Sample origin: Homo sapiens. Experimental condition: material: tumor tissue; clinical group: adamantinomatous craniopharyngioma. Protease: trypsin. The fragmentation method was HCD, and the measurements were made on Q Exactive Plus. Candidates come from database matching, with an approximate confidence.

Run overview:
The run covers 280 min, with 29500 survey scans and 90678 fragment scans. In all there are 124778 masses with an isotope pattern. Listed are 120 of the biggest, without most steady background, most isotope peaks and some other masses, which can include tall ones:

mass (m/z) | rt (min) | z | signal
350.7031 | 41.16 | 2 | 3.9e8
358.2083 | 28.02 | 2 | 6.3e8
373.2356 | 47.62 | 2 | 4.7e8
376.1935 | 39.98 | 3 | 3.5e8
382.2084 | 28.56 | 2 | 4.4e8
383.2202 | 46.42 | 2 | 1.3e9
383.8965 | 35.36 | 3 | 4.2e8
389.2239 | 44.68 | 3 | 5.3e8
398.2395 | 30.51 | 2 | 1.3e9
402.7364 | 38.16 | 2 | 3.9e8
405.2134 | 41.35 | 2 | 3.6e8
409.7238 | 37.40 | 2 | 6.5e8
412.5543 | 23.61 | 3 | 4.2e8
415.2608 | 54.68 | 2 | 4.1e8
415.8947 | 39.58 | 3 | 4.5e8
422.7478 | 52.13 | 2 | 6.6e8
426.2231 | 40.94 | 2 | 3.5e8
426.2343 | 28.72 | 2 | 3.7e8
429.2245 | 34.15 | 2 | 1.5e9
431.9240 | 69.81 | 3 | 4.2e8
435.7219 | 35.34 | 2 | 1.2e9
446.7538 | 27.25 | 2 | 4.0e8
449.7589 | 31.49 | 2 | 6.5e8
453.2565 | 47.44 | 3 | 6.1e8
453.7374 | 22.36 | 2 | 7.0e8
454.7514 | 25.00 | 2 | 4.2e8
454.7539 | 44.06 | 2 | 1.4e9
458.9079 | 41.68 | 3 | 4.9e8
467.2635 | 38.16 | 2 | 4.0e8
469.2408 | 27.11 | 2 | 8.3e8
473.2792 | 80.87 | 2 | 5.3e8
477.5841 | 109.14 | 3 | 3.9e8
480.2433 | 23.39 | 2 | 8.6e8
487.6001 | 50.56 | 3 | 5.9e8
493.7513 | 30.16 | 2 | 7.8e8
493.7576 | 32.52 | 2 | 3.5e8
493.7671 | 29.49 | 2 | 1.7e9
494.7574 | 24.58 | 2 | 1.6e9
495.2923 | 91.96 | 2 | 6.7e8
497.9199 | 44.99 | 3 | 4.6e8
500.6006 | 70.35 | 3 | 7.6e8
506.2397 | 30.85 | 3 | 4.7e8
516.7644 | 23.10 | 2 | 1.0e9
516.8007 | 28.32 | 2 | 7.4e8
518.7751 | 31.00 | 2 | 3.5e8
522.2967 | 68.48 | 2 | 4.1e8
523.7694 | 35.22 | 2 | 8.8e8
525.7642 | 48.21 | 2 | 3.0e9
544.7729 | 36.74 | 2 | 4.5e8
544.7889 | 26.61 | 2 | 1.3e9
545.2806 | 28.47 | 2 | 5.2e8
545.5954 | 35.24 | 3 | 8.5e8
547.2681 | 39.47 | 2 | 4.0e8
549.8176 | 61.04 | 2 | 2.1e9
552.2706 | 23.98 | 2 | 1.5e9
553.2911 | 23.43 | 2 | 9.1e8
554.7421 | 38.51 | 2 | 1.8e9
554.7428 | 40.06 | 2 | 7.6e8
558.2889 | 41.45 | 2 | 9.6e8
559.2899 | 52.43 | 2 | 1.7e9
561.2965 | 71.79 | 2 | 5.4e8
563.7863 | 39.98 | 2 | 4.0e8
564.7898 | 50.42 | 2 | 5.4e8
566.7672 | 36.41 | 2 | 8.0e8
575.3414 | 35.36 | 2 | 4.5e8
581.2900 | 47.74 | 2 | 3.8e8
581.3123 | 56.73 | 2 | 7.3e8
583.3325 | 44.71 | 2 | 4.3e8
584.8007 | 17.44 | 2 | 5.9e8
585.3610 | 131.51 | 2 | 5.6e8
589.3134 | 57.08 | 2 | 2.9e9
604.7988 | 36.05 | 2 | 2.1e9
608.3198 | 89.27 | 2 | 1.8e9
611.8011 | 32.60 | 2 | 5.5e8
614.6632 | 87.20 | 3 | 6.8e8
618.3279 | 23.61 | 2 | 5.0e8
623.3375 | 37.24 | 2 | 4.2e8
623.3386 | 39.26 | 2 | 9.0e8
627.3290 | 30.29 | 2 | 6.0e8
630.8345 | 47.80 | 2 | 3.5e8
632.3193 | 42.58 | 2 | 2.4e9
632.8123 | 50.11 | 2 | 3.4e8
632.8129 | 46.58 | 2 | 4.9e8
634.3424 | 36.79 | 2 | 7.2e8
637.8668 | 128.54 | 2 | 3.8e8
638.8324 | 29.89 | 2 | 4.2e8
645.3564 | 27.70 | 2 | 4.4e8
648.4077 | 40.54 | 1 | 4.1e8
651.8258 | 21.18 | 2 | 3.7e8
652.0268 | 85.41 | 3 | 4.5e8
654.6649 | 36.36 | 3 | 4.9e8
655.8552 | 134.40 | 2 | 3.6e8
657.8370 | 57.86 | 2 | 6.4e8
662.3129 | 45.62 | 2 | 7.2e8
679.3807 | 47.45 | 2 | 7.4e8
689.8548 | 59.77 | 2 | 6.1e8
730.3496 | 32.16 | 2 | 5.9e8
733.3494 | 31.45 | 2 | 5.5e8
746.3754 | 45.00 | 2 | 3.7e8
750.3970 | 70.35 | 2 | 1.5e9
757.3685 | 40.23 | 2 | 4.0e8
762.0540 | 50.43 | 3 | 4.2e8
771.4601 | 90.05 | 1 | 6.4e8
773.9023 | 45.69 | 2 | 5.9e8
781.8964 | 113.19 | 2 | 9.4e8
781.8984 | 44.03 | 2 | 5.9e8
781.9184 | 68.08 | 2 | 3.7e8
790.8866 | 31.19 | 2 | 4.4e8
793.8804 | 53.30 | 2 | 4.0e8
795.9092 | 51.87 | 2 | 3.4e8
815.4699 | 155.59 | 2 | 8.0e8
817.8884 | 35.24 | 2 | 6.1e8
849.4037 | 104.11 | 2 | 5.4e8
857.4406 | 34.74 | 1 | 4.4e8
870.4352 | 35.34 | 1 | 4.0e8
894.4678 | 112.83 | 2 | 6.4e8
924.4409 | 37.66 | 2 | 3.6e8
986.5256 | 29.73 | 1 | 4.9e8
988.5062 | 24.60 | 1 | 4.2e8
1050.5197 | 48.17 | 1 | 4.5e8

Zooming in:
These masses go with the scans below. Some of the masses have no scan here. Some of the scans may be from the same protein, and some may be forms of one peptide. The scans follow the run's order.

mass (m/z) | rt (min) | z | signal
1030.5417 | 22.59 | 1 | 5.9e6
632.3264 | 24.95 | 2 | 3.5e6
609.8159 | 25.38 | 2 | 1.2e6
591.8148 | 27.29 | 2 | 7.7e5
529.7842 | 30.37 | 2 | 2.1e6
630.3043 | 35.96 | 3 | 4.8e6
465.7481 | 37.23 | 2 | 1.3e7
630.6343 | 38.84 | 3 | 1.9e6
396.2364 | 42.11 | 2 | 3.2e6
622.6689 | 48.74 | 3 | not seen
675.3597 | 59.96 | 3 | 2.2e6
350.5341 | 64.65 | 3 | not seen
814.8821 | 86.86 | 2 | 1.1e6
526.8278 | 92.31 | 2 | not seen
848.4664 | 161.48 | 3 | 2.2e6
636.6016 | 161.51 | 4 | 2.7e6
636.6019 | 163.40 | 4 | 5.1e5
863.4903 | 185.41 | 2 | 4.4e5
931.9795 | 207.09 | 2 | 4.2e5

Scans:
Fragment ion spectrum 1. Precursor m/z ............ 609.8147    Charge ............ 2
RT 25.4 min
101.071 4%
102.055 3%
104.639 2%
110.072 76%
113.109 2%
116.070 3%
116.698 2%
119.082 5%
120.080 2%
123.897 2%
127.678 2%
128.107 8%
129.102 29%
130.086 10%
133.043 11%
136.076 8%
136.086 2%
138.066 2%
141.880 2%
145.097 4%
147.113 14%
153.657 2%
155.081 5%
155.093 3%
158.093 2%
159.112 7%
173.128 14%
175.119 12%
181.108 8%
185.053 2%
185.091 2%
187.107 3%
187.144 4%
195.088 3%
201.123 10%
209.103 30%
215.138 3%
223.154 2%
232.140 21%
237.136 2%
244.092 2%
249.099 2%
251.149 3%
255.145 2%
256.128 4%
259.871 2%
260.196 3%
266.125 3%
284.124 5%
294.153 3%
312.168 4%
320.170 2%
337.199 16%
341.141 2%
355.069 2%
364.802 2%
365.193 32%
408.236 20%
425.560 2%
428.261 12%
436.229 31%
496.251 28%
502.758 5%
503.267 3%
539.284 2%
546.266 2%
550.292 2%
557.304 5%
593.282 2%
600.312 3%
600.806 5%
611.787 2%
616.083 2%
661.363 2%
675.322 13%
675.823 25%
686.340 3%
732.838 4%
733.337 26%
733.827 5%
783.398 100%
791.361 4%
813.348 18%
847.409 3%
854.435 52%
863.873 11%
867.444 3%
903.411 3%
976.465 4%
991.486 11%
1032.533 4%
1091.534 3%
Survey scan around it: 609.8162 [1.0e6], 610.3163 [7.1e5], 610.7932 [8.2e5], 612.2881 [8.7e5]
Peak identities:
y1 +R: 175.119
y4 +VGP: 428.261
y5 +E: 557.304
y6 +E: 686.340
y7 +P: 783.398
y8 +A: 854.435
y9 +H: 991.486
y9^2: 496.251
b4: 365.193
b5 +A: 436.229
b8 +PEE: 791.361
y1-NH3: 158.093
y2-NH3: 255.145
y3-NH3: 312.168
a2: 101.071
a4: 337.199
a5: 408.236
prec-H2O^2: 600.806
internal GP: 155.081
internal HA-CO: 181.108
internal HA: 209.103
internal VH: 237.136
internal GVH: 294.153
immonium E: 102.055
immonium H: 110.072
Rank 1: AGVHAPEEVGPR
P(correct): 99%
Other contenders: n/a
From: Vacuolar ATPase assembly protein VMA22 (VMA22, Q96NT0)

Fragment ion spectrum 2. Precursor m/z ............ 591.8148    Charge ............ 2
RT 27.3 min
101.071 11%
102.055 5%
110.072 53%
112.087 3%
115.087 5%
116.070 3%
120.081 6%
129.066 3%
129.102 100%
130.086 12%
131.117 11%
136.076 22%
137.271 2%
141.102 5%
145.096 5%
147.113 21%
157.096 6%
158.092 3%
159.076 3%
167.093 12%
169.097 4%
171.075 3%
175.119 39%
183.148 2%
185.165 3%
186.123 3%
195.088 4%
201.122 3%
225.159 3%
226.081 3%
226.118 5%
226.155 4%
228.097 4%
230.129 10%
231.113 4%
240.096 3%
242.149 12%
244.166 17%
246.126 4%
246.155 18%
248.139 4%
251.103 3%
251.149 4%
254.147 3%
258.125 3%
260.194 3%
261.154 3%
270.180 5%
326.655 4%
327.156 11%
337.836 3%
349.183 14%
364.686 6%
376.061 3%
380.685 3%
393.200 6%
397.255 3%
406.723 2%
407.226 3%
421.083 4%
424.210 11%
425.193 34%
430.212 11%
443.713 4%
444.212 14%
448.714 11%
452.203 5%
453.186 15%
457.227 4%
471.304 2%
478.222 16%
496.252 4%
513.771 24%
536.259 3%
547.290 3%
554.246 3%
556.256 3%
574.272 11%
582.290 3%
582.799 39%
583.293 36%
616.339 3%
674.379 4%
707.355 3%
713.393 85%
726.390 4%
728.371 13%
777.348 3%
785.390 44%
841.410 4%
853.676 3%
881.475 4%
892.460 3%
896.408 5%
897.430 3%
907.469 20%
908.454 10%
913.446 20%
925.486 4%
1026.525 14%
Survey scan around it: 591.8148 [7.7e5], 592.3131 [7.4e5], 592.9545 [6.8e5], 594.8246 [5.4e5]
Peak identities:
y1 +R: 175.119
y3 +SS: 349.183
y4 +E: 478.222
y6 +HL: 728.371
y6^2: 364.686
y7 +G: 785.390
y7^2: 393.200
y8 +Q: 913.446
y8^2: 457.227
y9 +L: 1026.525
y9^2: 513.771
b2 +GV: 157.096
b3 +L: 270.180
y1-NH3: 158.092
y8-NH3: 896.408
y8-NH3^2: 448.714
b10-NH3^2: 496.252
a2: 129.102
prec-H2O^2: 582.799
prec-NH3^2: 583.293
internal GH-CO: 167.093
internal GH: 195.088
internal LQ: 242.149
internal HL: 251.149
immonium Q: 101.071
immonium E: 102.055
immonium H: 110.072
immonium R-NH3: 112.087
Rank 1: GVLQGHLESSR
P(correct): 99%
Other contenders: n/a
From: Platelet glycoprotein Ib alpha chain (GP1BA, P07359)

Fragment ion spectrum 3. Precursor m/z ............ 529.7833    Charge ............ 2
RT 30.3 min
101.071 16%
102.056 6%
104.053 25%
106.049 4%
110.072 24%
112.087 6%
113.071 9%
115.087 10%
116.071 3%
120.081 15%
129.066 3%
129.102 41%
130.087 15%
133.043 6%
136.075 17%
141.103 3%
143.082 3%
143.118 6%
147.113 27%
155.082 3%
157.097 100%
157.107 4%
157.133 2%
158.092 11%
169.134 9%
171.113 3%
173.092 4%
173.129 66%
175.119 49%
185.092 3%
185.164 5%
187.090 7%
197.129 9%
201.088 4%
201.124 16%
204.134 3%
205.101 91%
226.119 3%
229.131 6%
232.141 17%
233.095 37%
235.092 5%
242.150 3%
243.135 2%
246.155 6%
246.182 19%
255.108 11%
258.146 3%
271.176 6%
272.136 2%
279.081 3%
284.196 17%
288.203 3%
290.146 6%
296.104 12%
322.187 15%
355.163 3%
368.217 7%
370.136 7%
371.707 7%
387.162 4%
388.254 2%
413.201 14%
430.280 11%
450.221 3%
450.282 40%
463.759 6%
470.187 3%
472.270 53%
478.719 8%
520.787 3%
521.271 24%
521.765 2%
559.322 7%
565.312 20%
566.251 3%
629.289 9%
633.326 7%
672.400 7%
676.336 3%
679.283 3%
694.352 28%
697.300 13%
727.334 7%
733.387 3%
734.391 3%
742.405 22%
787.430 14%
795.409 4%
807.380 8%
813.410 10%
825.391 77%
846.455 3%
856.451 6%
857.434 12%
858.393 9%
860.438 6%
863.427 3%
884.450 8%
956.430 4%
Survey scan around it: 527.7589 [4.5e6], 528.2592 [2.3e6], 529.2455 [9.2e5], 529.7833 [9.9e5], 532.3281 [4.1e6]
Peak identities:
y1 +R: 175.119
y2 +A: 246.155
y4 +LA: 430.280
y5 +E: 559.322
y6 +L: 672.400
y7 +D: 787.430
y8^2 +R: 472.270
b2 +DR: 272.136
b3 +D: 387.162
b5 +LE: 629.289
b7 +LA: 813.410
b8 +A: 884.450
y1-H2O: 157.107
y1-NH3: 158.092
y2-NH3: 229.131
y8-NH3^2: 463.759
b2-NH3: 255.108
b3-NH3: 370.136
b7-H2O: 795.409
a8: 856.451
prec-NH3^2: 521.271
immonium E: 102.056
immonium R-NH3: 112.087
Rank 1: DRDLELAAR
P(correct): 99%
Other contenders: n/a
From: Trafficking kinesin-binding protein 2 (TRAK2, O60296)

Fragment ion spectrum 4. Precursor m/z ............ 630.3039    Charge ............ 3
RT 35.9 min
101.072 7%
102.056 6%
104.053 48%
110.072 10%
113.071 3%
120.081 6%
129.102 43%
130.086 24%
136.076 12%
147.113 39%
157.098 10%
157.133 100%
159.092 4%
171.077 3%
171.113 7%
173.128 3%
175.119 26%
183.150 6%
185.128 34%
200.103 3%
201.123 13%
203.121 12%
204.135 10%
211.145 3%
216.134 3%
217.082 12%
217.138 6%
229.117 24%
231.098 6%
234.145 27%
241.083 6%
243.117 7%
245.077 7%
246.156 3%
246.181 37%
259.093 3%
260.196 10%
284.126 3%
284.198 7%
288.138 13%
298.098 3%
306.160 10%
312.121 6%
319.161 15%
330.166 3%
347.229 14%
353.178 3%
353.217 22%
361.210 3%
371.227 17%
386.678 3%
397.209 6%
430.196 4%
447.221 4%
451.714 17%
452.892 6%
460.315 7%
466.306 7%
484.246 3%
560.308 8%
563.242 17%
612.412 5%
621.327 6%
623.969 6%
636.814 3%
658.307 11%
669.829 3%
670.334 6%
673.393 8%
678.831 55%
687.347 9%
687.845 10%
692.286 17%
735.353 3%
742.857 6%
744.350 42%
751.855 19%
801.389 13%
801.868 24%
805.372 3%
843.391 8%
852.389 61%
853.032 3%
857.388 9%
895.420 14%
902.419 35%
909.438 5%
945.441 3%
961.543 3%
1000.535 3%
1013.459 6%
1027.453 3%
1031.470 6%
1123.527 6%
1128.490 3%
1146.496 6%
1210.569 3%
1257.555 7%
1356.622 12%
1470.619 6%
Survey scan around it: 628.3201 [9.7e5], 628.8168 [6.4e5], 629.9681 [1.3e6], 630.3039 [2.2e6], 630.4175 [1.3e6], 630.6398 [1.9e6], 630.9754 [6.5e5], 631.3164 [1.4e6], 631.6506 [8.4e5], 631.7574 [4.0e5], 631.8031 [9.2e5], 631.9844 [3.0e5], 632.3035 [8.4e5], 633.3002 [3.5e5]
Peak identities:
y1 +K: 147.113
y2 +V: 246.181
y3 +D: 361.210
y11^2: 636.814
y12^2 +T: 687.347
y13^2 +E: 751.855
y14^2 +V: 801.389
y16^2 +GM: 895.420
b2 +VG: 157.098
b3 +M: 288.138
y1-NH3: 130.086
y12-NH3: 1356.622
y12-NH3^2: 678.831
y13-H2O^2: 742.857
a2: 129.102
internal VET: 330.166
immonium Q: 101.072
immonium E: 102.056
immonium M: 104.053
y12^2 isotope: 687.845
Rank 1: VGMVETNSQDRPVDDVK
P(correct): 90%
Other contenders: n/a
From: Peptidyl-prolyl cis-trans isomerase-like 1 (PPIL1, Q9Y3C6)
Apparently also in the isolation window: IDEPLEGSEDR (2+), giving y1 175.119, b2 229.117, y5 563.242, y6 692.286, y7 805.372, y8 902.419, y9 1031.470, y10 1146.496

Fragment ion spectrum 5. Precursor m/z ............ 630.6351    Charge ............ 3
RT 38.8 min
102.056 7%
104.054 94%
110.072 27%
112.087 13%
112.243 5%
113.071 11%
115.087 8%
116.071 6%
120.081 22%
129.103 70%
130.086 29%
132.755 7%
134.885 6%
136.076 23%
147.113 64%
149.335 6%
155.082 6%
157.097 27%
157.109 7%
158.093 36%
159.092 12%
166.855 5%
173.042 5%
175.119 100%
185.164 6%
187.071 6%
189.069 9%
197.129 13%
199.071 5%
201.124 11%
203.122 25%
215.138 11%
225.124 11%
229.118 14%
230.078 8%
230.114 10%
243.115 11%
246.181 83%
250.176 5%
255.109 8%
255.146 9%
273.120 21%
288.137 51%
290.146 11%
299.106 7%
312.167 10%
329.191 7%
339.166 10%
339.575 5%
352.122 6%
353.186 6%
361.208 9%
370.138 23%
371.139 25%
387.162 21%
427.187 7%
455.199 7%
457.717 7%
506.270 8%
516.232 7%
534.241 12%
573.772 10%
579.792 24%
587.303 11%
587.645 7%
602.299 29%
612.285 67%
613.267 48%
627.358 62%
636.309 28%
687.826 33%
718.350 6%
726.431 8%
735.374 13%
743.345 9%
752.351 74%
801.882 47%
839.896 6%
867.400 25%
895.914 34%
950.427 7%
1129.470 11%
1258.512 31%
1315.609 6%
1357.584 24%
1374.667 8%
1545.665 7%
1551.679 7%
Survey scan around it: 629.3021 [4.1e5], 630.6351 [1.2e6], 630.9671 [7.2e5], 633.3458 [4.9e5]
Against scan 4, this peptide measures about 0.99 Da heavier. Recurring here: that scan's b2, b3, y1, y2 and y3. Moved by the same mass, divided by the ion's charge: scan 4's y13^2 to 752.351, y14^2 to 801.882, y16^2 to 895.914.
Peak identities:
y1 +K: 147.113
y2 +V: 246.181
y3 +D: 361.208
y10^2: 579.792
y12 +TN(+0.98): 1374.667
y12^2: 687.826
y13^2 +E: 752.351
y14^2 +V: 801.882
y15^2 +M: 867.400
y16^2 +G: 895.914
b2 +VG: 157.097
b3 +M: 288.137
b12: 1315.609
y1-NH3: 130.086
y13-H2O^2: 743.345
a2: 129.103
immonium E: 102.056
immonium M: 104.054
immonium R-NH3: 112.087
Rank 1: VGMVETN(+0.98)SQDRPVDDVK
P(correct): 98%
Other contenders: n/a
From: Peptidyl-prolyl cis-trans isomerase-like 1 (PPIL1, Q9Y3C6)

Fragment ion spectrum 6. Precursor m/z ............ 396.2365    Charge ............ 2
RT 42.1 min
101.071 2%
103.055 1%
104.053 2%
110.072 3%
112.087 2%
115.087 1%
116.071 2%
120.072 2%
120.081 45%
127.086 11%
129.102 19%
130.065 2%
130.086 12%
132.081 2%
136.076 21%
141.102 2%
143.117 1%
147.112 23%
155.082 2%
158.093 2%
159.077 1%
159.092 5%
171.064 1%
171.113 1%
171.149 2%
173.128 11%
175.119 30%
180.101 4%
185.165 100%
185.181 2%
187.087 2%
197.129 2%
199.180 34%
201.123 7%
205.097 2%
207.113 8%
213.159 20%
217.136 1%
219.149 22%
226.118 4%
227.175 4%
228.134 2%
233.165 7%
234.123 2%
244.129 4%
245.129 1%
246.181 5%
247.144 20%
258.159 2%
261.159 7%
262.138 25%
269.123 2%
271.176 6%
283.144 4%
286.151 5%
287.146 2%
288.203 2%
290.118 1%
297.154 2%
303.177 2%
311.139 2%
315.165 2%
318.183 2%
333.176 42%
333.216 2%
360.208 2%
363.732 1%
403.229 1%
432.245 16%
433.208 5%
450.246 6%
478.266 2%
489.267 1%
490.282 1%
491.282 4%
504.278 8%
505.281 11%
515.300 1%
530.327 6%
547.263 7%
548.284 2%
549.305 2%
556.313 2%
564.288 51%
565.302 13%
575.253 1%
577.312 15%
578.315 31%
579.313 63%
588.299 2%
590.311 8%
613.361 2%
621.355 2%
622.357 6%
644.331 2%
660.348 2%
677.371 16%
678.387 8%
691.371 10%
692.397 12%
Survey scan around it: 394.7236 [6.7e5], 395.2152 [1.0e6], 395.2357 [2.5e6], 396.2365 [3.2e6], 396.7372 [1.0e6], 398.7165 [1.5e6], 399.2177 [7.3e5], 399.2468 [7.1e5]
Peak identities:
y1 +K: 147.112
y2 +D: 262.138
y3 +A: 333.176
y4 +V: 432.245
y5 +F: 579.313
y6 +I: 692.397
b2 +VI: 213.159
y1-H2O: 129.102
y1-NH3: 130.086
y2-H2O: 244.129
y3-H2O: 315.165
a2: 185.165
internal VA-CO: 143.117
internal VA: 171.113
internal FV-CO: 219.149
internal IF-CO: 233.165
internal FV: 247.144
internal IF: 261.159
internal FVA: 318.183
internal FVAD: 433.208
immonium F: 120.081
Rank 1: VIFVADK
P(correct): 99%
Other contenders: n/a
From: DENN domain-containing protein 2B (DENND2B, P78524)

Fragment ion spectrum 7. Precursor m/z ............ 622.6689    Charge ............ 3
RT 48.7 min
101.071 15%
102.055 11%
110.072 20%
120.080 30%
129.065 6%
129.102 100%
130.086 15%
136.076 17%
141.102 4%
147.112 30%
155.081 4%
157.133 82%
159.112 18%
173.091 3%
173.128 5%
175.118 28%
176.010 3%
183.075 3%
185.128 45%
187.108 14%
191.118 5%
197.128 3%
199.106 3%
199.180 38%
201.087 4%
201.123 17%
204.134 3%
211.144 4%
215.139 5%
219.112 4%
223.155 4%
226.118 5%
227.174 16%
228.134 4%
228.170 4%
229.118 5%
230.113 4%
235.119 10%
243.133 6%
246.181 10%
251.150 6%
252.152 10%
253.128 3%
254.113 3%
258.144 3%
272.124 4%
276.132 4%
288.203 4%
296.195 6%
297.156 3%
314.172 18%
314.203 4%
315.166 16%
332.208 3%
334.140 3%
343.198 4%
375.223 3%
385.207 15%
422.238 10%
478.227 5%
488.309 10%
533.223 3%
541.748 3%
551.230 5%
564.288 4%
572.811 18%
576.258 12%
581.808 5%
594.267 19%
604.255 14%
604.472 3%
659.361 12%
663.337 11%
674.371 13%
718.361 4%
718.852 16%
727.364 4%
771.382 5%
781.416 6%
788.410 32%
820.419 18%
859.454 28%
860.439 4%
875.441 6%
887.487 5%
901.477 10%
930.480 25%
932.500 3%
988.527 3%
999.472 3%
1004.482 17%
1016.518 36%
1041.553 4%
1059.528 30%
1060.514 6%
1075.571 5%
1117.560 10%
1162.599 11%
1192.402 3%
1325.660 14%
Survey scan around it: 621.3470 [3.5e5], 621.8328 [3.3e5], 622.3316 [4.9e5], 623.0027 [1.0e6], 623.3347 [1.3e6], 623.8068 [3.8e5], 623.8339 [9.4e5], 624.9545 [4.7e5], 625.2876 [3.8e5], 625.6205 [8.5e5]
Peak identities:
y1 +K: 147.112
y2 +V: 246.181
y3^2 +V: 173.128
y8: 887.487
y9 +T: 988.527
y10 +S: 1075.571
y11 +S: 1162.599
y11^2: 581.808
y12 +Y: 1325.660
y12^2: 663.337
y13^2 +Q: 727.364
y15^2 +SV: 820.419
b2 +LL: 227.174
b3 +S: 314.203
b16^2: 860.439
y1-H2O: 129.102
y1-NH3: 130.086
y2-H2O: 228.170
y13-H2O^2: 718.361
y13-NH3^2: 718.852
b3-H2O: 296.195
a2: 199.180
internal SVQ-H2O: 297.156
internal SVQ: 315.166
internal SVQY: 478.227
immonium Q: 101.071
immonium Y: 136.076
Rank 1: LLSVQYSSTSSDRPVVK
P(correct): 99%
Other contenders: n/a
From: Hepatic and glial cell adhesion molecule (HEPACAM, Q14CZ8)

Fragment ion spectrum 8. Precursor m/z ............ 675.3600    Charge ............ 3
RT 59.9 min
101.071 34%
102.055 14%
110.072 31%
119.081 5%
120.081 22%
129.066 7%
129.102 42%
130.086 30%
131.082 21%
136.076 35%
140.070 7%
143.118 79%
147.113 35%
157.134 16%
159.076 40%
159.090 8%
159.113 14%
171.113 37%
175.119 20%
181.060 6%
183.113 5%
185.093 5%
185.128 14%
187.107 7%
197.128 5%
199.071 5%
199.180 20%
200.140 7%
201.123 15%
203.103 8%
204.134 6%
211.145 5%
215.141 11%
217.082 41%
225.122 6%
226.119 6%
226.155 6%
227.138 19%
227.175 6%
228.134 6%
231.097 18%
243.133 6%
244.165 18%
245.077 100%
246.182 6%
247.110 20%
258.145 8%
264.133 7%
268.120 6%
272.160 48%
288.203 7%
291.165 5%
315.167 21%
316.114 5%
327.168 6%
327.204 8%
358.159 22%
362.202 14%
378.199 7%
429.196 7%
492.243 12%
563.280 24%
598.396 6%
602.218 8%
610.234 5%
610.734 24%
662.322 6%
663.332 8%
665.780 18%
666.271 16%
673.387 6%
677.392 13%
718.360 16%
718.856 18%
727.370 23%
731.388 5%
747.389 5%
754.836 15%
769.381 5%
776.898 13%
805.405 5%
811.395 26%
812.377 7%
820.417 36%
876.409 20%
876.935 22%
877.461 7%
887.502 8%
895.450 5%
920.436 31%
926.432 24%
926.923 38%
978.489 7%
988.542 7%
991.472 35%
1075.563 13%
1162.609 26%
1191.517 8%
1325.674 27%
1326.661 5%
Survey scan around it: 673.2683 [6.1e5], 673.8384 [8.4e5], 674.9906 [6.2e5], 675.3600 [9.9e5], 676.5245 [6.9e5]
Relative to scan 7, this peptide measures about 158.07 Da heavier. Recurring here: that scan's y8, y9, y10, y11, y12, y12^2, y13^2 and y15^2.
Peak identities:
y1 +K: 147.113
y2 +V: 246.182
y5 +RPV: 598.396
y8 +SSD: 887.502
y9 +T: 988.542
y10 +S: 1075.563
y11 +S: 1162.609
y12 +Y: 1325.674
y12^2: 663.332
y13^2 +Q: 727.370
y14^2 +V: 776.898
y15^2 +S: 820.417
b2 +SA: 159.076
b3 +L: 272.160
y1-H2O: 129.102
y1-NH3: 130.086
y13-H2O^2: 718.360
y13-NH3^2: 718.856
a2: 131.082
a3: 244.165
internal SVQ: 315.167
immonium Q: 101.071
immonium Y: 136.076
Rank 1: SALLSVQYSSTSSDRPVVK
P(correct): 99%
Other contenders: n/a
From: Hepatic and glial cell adhesion molecule (HEPACAM, Q14CZ8)

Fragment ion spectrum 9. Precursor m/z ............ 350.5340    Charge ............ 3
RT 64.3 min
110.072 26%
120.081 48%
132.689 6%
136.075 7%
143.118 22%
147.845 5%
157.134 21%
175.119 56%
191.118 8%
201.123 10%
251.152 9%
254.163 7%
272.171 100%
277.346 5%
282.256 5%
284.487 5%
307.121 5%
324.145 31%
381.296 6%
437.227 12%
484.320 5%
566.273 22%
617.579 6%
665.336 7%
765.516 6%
Peak identities:
y1 +R: 175.119
y2 +P: 272.171
y4 +VI: 484.320
b2 +WH: 324.145
b3 +L: 437.227
b4 +E: 566.273
b5 +V: 665.336
y2-H2O: 254.163
internal HL: 251.152
immonium H: 110.072
Rank 1: WHLEVIPR
P(correct): 99%
Other contenders: n/a
From: Diacylglycerol kinase gamma (DGKG, P49619)

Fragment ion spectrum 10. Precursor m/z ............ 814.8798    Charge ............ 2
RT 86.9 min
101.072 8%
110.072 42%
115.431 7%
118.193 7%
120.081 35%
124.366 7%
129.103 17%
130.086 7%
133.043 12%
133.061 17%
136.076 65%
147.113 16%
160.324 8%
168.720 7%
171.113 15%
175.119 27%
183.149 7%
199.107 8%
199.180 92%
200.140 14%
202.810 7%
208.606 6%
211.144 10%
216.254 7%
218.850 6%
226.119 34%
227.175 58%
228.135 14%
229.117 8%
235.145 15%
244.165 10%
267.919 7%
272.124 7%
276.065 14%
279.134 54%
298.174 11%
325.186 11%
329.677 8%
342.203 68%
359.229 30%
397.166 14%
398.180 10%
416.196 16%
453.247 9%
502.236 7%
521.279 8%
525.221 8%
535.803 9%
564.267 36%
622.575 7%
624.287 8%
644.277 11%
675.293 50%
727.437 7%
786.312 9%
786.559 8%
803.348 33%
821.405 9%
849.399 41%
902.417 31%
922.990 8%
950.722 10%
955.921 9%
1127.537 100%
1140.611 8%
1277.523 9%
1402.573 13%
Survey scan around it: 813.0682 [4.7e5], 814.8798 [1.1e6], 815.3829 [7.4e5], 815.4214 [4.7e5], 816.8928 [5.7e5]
Peak identities:
y2 +PY: 279.134
y3 +H: 416.196
y5 +C(+57.02)V: 675.293
y6 +Q: 803.348
y7 +V: 902.417
y9 +PQ: 1127.537
y9^2: 564.267
y10^2 +C(+57.02): 644.277
y11 +D: 1402.573
b2 +LL: 227.175
b3 +D: 342.203
b4 +C(+57.02): 502.236
y3-H2O: 398.180
y6-NH3: 786.312
a2: 199.180
internal QV-CO: 200.140
internal PQ: 226.119
internal QV: 228.135
internal LD: 229.117
internal DC(+57.02): 276.065
internal PQV: 325.186
internal C(+57.02)VH: 397.166
internal PQVQ: 453.247
internal QC(+57.02)VH: 525.221
immonium Q: 101.072
immonium H: 110.072
immonium C(cam): 133.043
immonium Y: 136.076
Rank 1: LLDC(+57.02)PQVQC(+57.02)VHPY
P(correct): 99%
Other contenders: n/a
From: Ephexin-1 (NGEF, Q8N5V2)

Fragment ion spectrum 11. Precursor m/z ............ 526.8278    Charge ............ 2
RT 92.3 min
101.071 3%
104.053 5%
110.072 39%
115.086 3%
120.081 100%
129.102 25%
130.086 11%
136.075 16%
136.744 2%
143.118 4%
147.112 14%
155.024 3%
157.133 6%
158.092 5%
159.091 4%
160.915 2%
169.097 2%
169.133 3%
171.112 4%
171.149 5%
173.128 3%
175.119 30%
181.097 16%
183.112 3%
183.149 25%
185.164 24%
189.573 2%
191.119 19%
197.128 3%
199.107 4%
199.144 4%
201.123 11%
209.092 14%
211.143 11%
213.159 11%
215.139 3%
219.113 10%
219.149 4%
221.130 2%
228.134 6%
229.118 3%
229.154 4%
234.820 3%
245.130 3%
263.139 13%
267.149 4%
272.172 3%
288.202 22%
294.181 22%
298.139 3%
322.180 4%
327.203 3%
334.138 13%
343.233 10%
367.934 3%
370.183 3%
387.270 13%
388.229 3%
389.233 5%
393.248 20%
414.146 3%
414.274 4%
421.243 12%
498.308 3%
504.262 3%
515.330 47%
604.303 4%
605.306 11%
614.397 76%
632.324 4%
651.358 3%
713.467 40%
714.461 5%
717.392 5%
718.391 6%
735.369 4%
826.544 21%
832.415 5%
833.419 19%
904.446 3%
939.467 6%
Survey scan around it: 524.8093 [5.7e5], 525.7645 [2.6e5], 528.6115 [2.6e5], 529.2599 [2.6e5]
Peak identities:
y1 +R: 175.119
y2 +L: 288.202
y3 +V: 387.270
y4 +Q: 515.330
y5 +V: 614.397
y6 +V: 713.467
y7 +I: 826.544
y1-NH3: 158.092
b2-H2O: 209.092
b4-H2O: 421.243
a2: 199.107
internal VVQ: 327.203
immonium Q: 101.071
Rank 1: EPIVVQVLR
P(correct): 99%
Other contenders: n/a
From: E3 ubiquitin-protein ligase PDZRN3 (PDZRN3, Q9UPQ7) (or a close relative)

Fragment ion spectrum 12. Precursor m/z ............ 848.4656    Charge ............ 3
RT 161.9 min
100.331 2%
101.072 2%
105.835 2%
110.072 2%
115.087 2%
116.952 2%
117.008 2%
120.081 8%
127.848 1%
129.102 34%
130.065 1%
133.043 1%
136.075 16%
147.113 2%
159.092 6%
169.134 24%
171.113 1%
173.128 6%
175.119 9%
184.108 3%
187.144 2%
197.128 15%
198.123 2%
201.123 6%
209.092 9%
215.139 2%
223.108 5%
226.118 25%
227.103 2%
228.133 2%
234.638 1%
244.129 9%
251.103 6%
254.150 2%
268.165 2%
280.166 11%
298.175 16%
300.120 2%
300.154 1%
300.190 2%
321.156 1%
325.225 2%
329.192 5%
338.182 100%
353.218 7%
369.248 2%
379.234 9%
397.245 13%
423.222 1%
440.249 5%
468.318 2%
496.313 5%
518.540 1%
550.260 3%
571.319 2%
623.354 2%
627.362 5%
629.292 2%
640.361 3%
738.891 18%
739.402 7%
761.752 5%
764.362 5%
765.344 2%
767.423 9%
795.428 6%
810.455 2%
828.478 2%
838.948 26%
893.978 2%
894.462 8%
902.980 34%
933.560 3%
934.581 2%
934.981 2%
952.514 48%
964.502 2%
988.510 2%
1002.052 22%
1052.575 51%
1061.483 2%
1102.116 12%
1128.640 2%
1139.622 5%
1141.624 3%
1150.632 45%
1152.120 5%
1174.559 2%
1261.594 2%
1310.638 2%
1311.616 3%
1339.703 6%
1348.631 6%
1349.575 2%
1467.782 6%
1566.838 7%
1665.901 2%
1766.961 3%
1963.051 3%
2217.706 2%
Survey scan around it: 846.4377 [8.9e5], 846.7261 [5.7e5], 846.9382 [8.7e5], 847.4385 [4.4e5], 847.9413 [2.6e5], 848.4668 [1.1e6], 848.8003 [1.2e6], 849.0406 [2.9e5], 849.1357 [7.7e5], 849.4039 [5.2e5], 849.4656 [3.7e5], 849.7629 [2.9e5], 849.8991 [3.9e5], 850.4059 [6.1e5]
Peak identities:
y1 +R: 175.119
y2 +Y: 338.182
y4 +PD: 550.260
y13^2: 738.891
y14^2 +I: 795.428
y15^2 +S: 838.948
y16^2 +Q: 902.980
y17^2 +V: 952.514
y18^2 +V: 1002.052
y19^2 +T: 1052.575
y20^2 +V: 1102.116
y21^2 +P: 1150.632
y21^3: 767.423
b2 +DK: 244.129
b4 +PV: 440.249
b6 +TV: 640.361
y2-NH3: 321.156
y16-H2O^2: 893.978
y16-NH3^2: 894.462
y21-H2O^2: 1141.624
b2-H2O: 226.118
b2-NH3: 227.103
b4-NH3: 423.222
internal PV-CO: 169.134
internal IG: 171.113
internal VT-CO: 173.128
internal TL-CO: 187.144
internal PV: 197.128
internal VT: 201.123
internal TL: 215.139
internal VQ: 228.133
internal PVT-H2O: 280.166
internal PVT: 298.175
internal VTV: 300.190
internal KPV: 325.225
internal PVTV: 397.245
internal PVTVV: 496.313
immonium Q: 101.072
immonium Y: 136.075
Rank 1: DKPVTVVQSIGTEVIGTLRPDYR
P(correct): 99%
Other contenders: n/a
From: Hepatic and glial cell adhesion molecule (HEPACAM, Q14CZ8)

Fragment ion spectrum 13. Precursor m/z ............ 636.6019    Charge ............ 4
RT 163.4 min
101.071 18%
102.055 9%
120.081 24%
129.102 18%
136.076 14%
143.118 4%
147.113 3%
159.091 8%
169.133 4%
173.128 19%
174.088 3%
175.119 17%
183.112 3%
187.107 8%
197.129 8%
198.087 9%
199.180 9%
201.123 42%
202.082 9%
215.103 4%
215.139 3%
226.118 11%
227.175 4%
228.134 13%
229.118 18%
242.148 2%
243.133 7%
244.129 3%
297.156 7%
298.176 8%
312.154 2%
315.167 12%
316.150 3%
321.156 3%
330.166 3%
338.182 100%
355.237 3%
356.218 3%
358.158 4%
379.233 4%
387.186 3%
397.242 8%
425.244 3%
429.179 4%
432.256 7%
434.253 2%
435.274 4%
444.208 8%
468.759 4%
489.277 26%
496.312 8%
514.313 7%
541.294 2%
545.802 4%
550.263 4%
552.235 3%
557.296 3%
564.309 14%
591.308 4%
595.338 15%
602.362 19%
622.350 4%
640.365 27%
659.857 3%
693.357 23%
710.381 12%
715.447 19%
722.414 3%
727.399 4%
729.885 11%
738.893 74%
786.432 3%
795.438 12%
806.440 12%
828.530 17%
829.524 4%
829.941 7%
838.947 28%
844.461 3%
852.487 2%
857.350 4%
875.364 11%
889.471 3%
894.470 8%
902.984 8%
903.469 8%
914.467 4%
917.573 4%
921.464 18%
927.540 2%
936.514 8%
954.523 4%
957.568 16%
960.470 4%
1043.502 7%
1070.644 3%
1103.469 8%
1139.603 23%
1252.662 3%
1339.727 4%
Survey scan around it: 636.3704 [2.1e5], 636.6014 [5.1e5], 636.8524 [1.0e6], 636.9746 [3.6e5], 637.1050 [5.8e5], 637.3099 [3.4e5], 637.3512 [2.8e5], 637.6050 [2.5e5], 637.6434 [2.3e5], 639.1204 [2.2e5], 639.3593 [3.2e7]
Same neutral mass as scan 12, at another charge. Recurring here: scan 12's b6, y1, y2, y4, y13^2, y14^2, y15^2 and y16^2.
Peak identities:
y1 +R: 175.119
y2 +Y: 338.182
y4 +PD: 550.263
y9^2: 545.802
y10^2 +V: 595.338
y11^2 +E: 659.857
y12^2 +T: 710.381
y13^2 +G: 738.893
y14^2 +I: 795.438
y15^2 +S: 838.947
y16^2 +Q: 902.984
b2 +DK: 244.129
b5 +PVT: 541.294
b6 +V: 640.365
b8^2 +VQ: 434.253
b9 +S: 954.523
b14^2: 727.399
y2-NH3: 321.156
y7-NH3: 903.469
y13-H2O^2: 729.885
y14-H2O^2: 786.432
y15-H2O^2: 829.941
y16-NH3^2: 894.470
b2-H2O: 226.118
b6-H2O: 622.350
b7-NH3: 722.414
b8-H2O^2: 425.244
b9-H2O: 936.514
b9-H2O^2: 468.759
internal VQS-H2O: 297.156
internal PVT: 298.176
internal TEV-H2O: 312.154
internal VQS: 315.167
internal TEV: 330.166
internal GTEV: 387.186
internal PVTV: 397.242
internal PVTVV: 496.312
immonium Q: 101.071
immonium E: 102.055
immonium Y: 136.076
Rank 1: DKPVTVVQSIGTEVIGTLRPDYR
P(correct): 99%
Other contenders: n/a
From: Hepatic and glial cell adhesion molecule (HEPACAM, Q14CZ8)

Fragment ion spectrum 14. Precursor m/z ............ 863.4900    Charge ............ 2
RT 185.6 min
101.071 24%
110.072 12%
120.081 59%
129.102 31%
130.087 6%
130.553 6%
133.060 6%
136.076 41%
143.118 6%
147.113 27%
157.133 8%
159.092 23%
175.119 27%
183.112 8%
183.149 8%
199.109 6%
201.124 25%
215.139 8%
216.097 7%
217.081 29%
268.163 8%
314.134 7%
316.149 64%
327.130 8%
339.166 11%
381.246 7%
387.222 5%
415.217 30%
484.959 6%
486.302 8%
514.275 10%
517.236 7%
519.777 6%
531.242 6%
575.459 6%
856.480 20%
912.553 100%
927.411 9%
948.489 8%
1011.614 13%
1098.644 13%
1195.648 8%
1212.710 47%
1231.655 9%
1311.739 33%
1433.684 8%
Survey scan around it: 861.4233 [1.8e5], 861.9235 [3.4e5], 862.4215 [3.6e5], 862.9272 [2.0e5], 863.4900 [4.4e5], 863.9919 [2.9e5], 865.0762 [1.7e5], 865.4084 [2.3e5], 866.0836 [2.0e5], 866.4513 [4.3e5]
Peak identities:
y1 +R: 175.119
y8: 912.553
y9 +V: 1011.614
y10 +S: 1098.644
y11 +N: 1212.710
y12 +V: 1311.739
b2 +TD: 217.081
b3 +V: 316.149
b4 +V: 415.217
y11-NH3: 1195.648
a4: 387.222
internal LS-H2O: 183.112
internal LS: 201.124
Rank 1: TDVVVNSVPLDLVLSR
P(correct): 99%
Other contenders: n/a
From: Protein mono-ADP-ribosyltransferase PARP14 (PARP14, Q460N5)

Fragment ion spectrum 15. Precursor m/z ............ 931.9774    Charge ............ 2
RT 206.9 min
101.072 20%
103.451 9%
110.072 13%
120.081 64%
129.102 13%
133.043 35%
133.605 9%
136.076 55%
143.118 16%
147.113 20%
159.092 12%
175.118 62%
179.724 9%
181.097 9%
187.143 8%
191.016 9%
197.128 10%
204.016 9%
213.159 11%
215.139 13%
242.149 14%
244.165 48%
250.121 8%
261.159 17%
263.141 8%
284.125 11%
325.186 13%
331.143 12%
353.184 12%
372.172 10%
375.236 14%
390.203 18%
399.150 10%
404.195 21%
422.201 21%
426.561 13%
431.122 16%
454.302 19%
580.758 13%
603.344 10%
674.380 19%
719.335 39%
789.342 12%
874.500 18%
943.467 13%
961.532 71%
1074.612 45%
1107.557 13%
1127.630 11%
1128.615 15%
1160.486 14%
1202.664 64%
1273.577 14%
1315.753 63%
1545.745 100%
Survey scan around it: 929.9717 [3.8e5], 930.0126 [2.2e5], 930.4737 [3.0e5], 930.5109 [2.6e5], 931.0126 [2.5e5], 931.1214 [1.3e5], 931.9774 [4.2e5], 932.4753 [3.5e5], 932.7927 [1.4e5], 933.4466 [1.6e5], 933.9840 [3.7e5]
Peak identities:
y1 +R: 175.118
y5: 603.344
y6 +A: 674.380
y8 +TV: 874.500
y9 +S: 961.532
y10 +L: 1074.612
y11 +Q: 1202.664
y12 +L: 1315.753
b7: 789.342
b4-H2O: 431.122
internal VLQL: 454.302
immonium Q: 101.072
Rank 1: MDDSVLQLSTVASELVR
P(correct): 99%
Other contenders: n/a
From: Sorting nexin-33 (SNX33, Q8WV41)

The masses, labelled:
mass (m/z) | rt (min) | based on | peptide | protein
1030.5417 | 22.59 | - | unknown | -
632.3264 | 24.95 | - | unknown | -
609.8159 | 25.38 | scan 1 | AGVHAPEEVGPR | VMA22
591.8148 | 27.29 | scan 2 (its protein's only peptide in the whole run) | GVLQGHLESSR | GP1BA (rests on one peptide)
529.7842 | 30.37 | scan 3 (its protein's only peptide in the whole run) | DRDLELAAR | TRAK2 (rests on one peptide)
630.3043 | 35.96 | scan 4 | VGMVETNSQDRPVDDVK | PPIL1
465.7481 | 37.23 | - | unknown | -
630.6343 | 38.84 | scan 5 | VGMVETN(+0.98)SQDRPVDDVK | PPIL1
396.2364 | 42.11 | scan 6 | VIFVADK | DENND2B
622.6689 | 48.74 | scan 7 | LLSVQYSSTSSDRPVVK | HEPACAM
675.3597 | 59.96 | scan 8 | SALLSVQYSSTSSDRPVVK | HEPACAM
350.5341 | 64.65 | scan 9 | WHLEVIPR | DGKG
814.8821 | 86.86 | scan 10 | LLDC(+57.02)PQVQC(+57.02)VHPY | NGEF
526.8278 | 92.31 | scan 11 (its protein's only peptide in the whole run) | EPIVVQVLR | PDZRN3 (or a close relative) (rests on one peptide)
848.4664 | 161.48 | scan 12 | DKPVTVVQSIGTEVIGTLRPDYR | HEPACAM
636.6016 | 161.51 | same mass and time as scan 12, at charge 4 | DKPVTVVQSIGTEVIGTLRPDYR | HEPACAM
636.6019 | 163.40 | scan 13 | DKPVTVVQSIGTEVIGTLRPDYR | HEPACAM
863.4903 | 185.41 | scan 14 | TDVVVNSVPLDLVLSR | PARP14
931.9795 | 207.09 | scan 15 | MDDSVLQLSTVASELVR | SNX33

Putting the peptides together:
- Scans 7, 8, 12 and 13: 3 peptides of Hepatic and glial cell adhesion molecule (HEPACAM, Q14CZ8). These scans cover residues 50-68 and 74-96 of its 416 residues.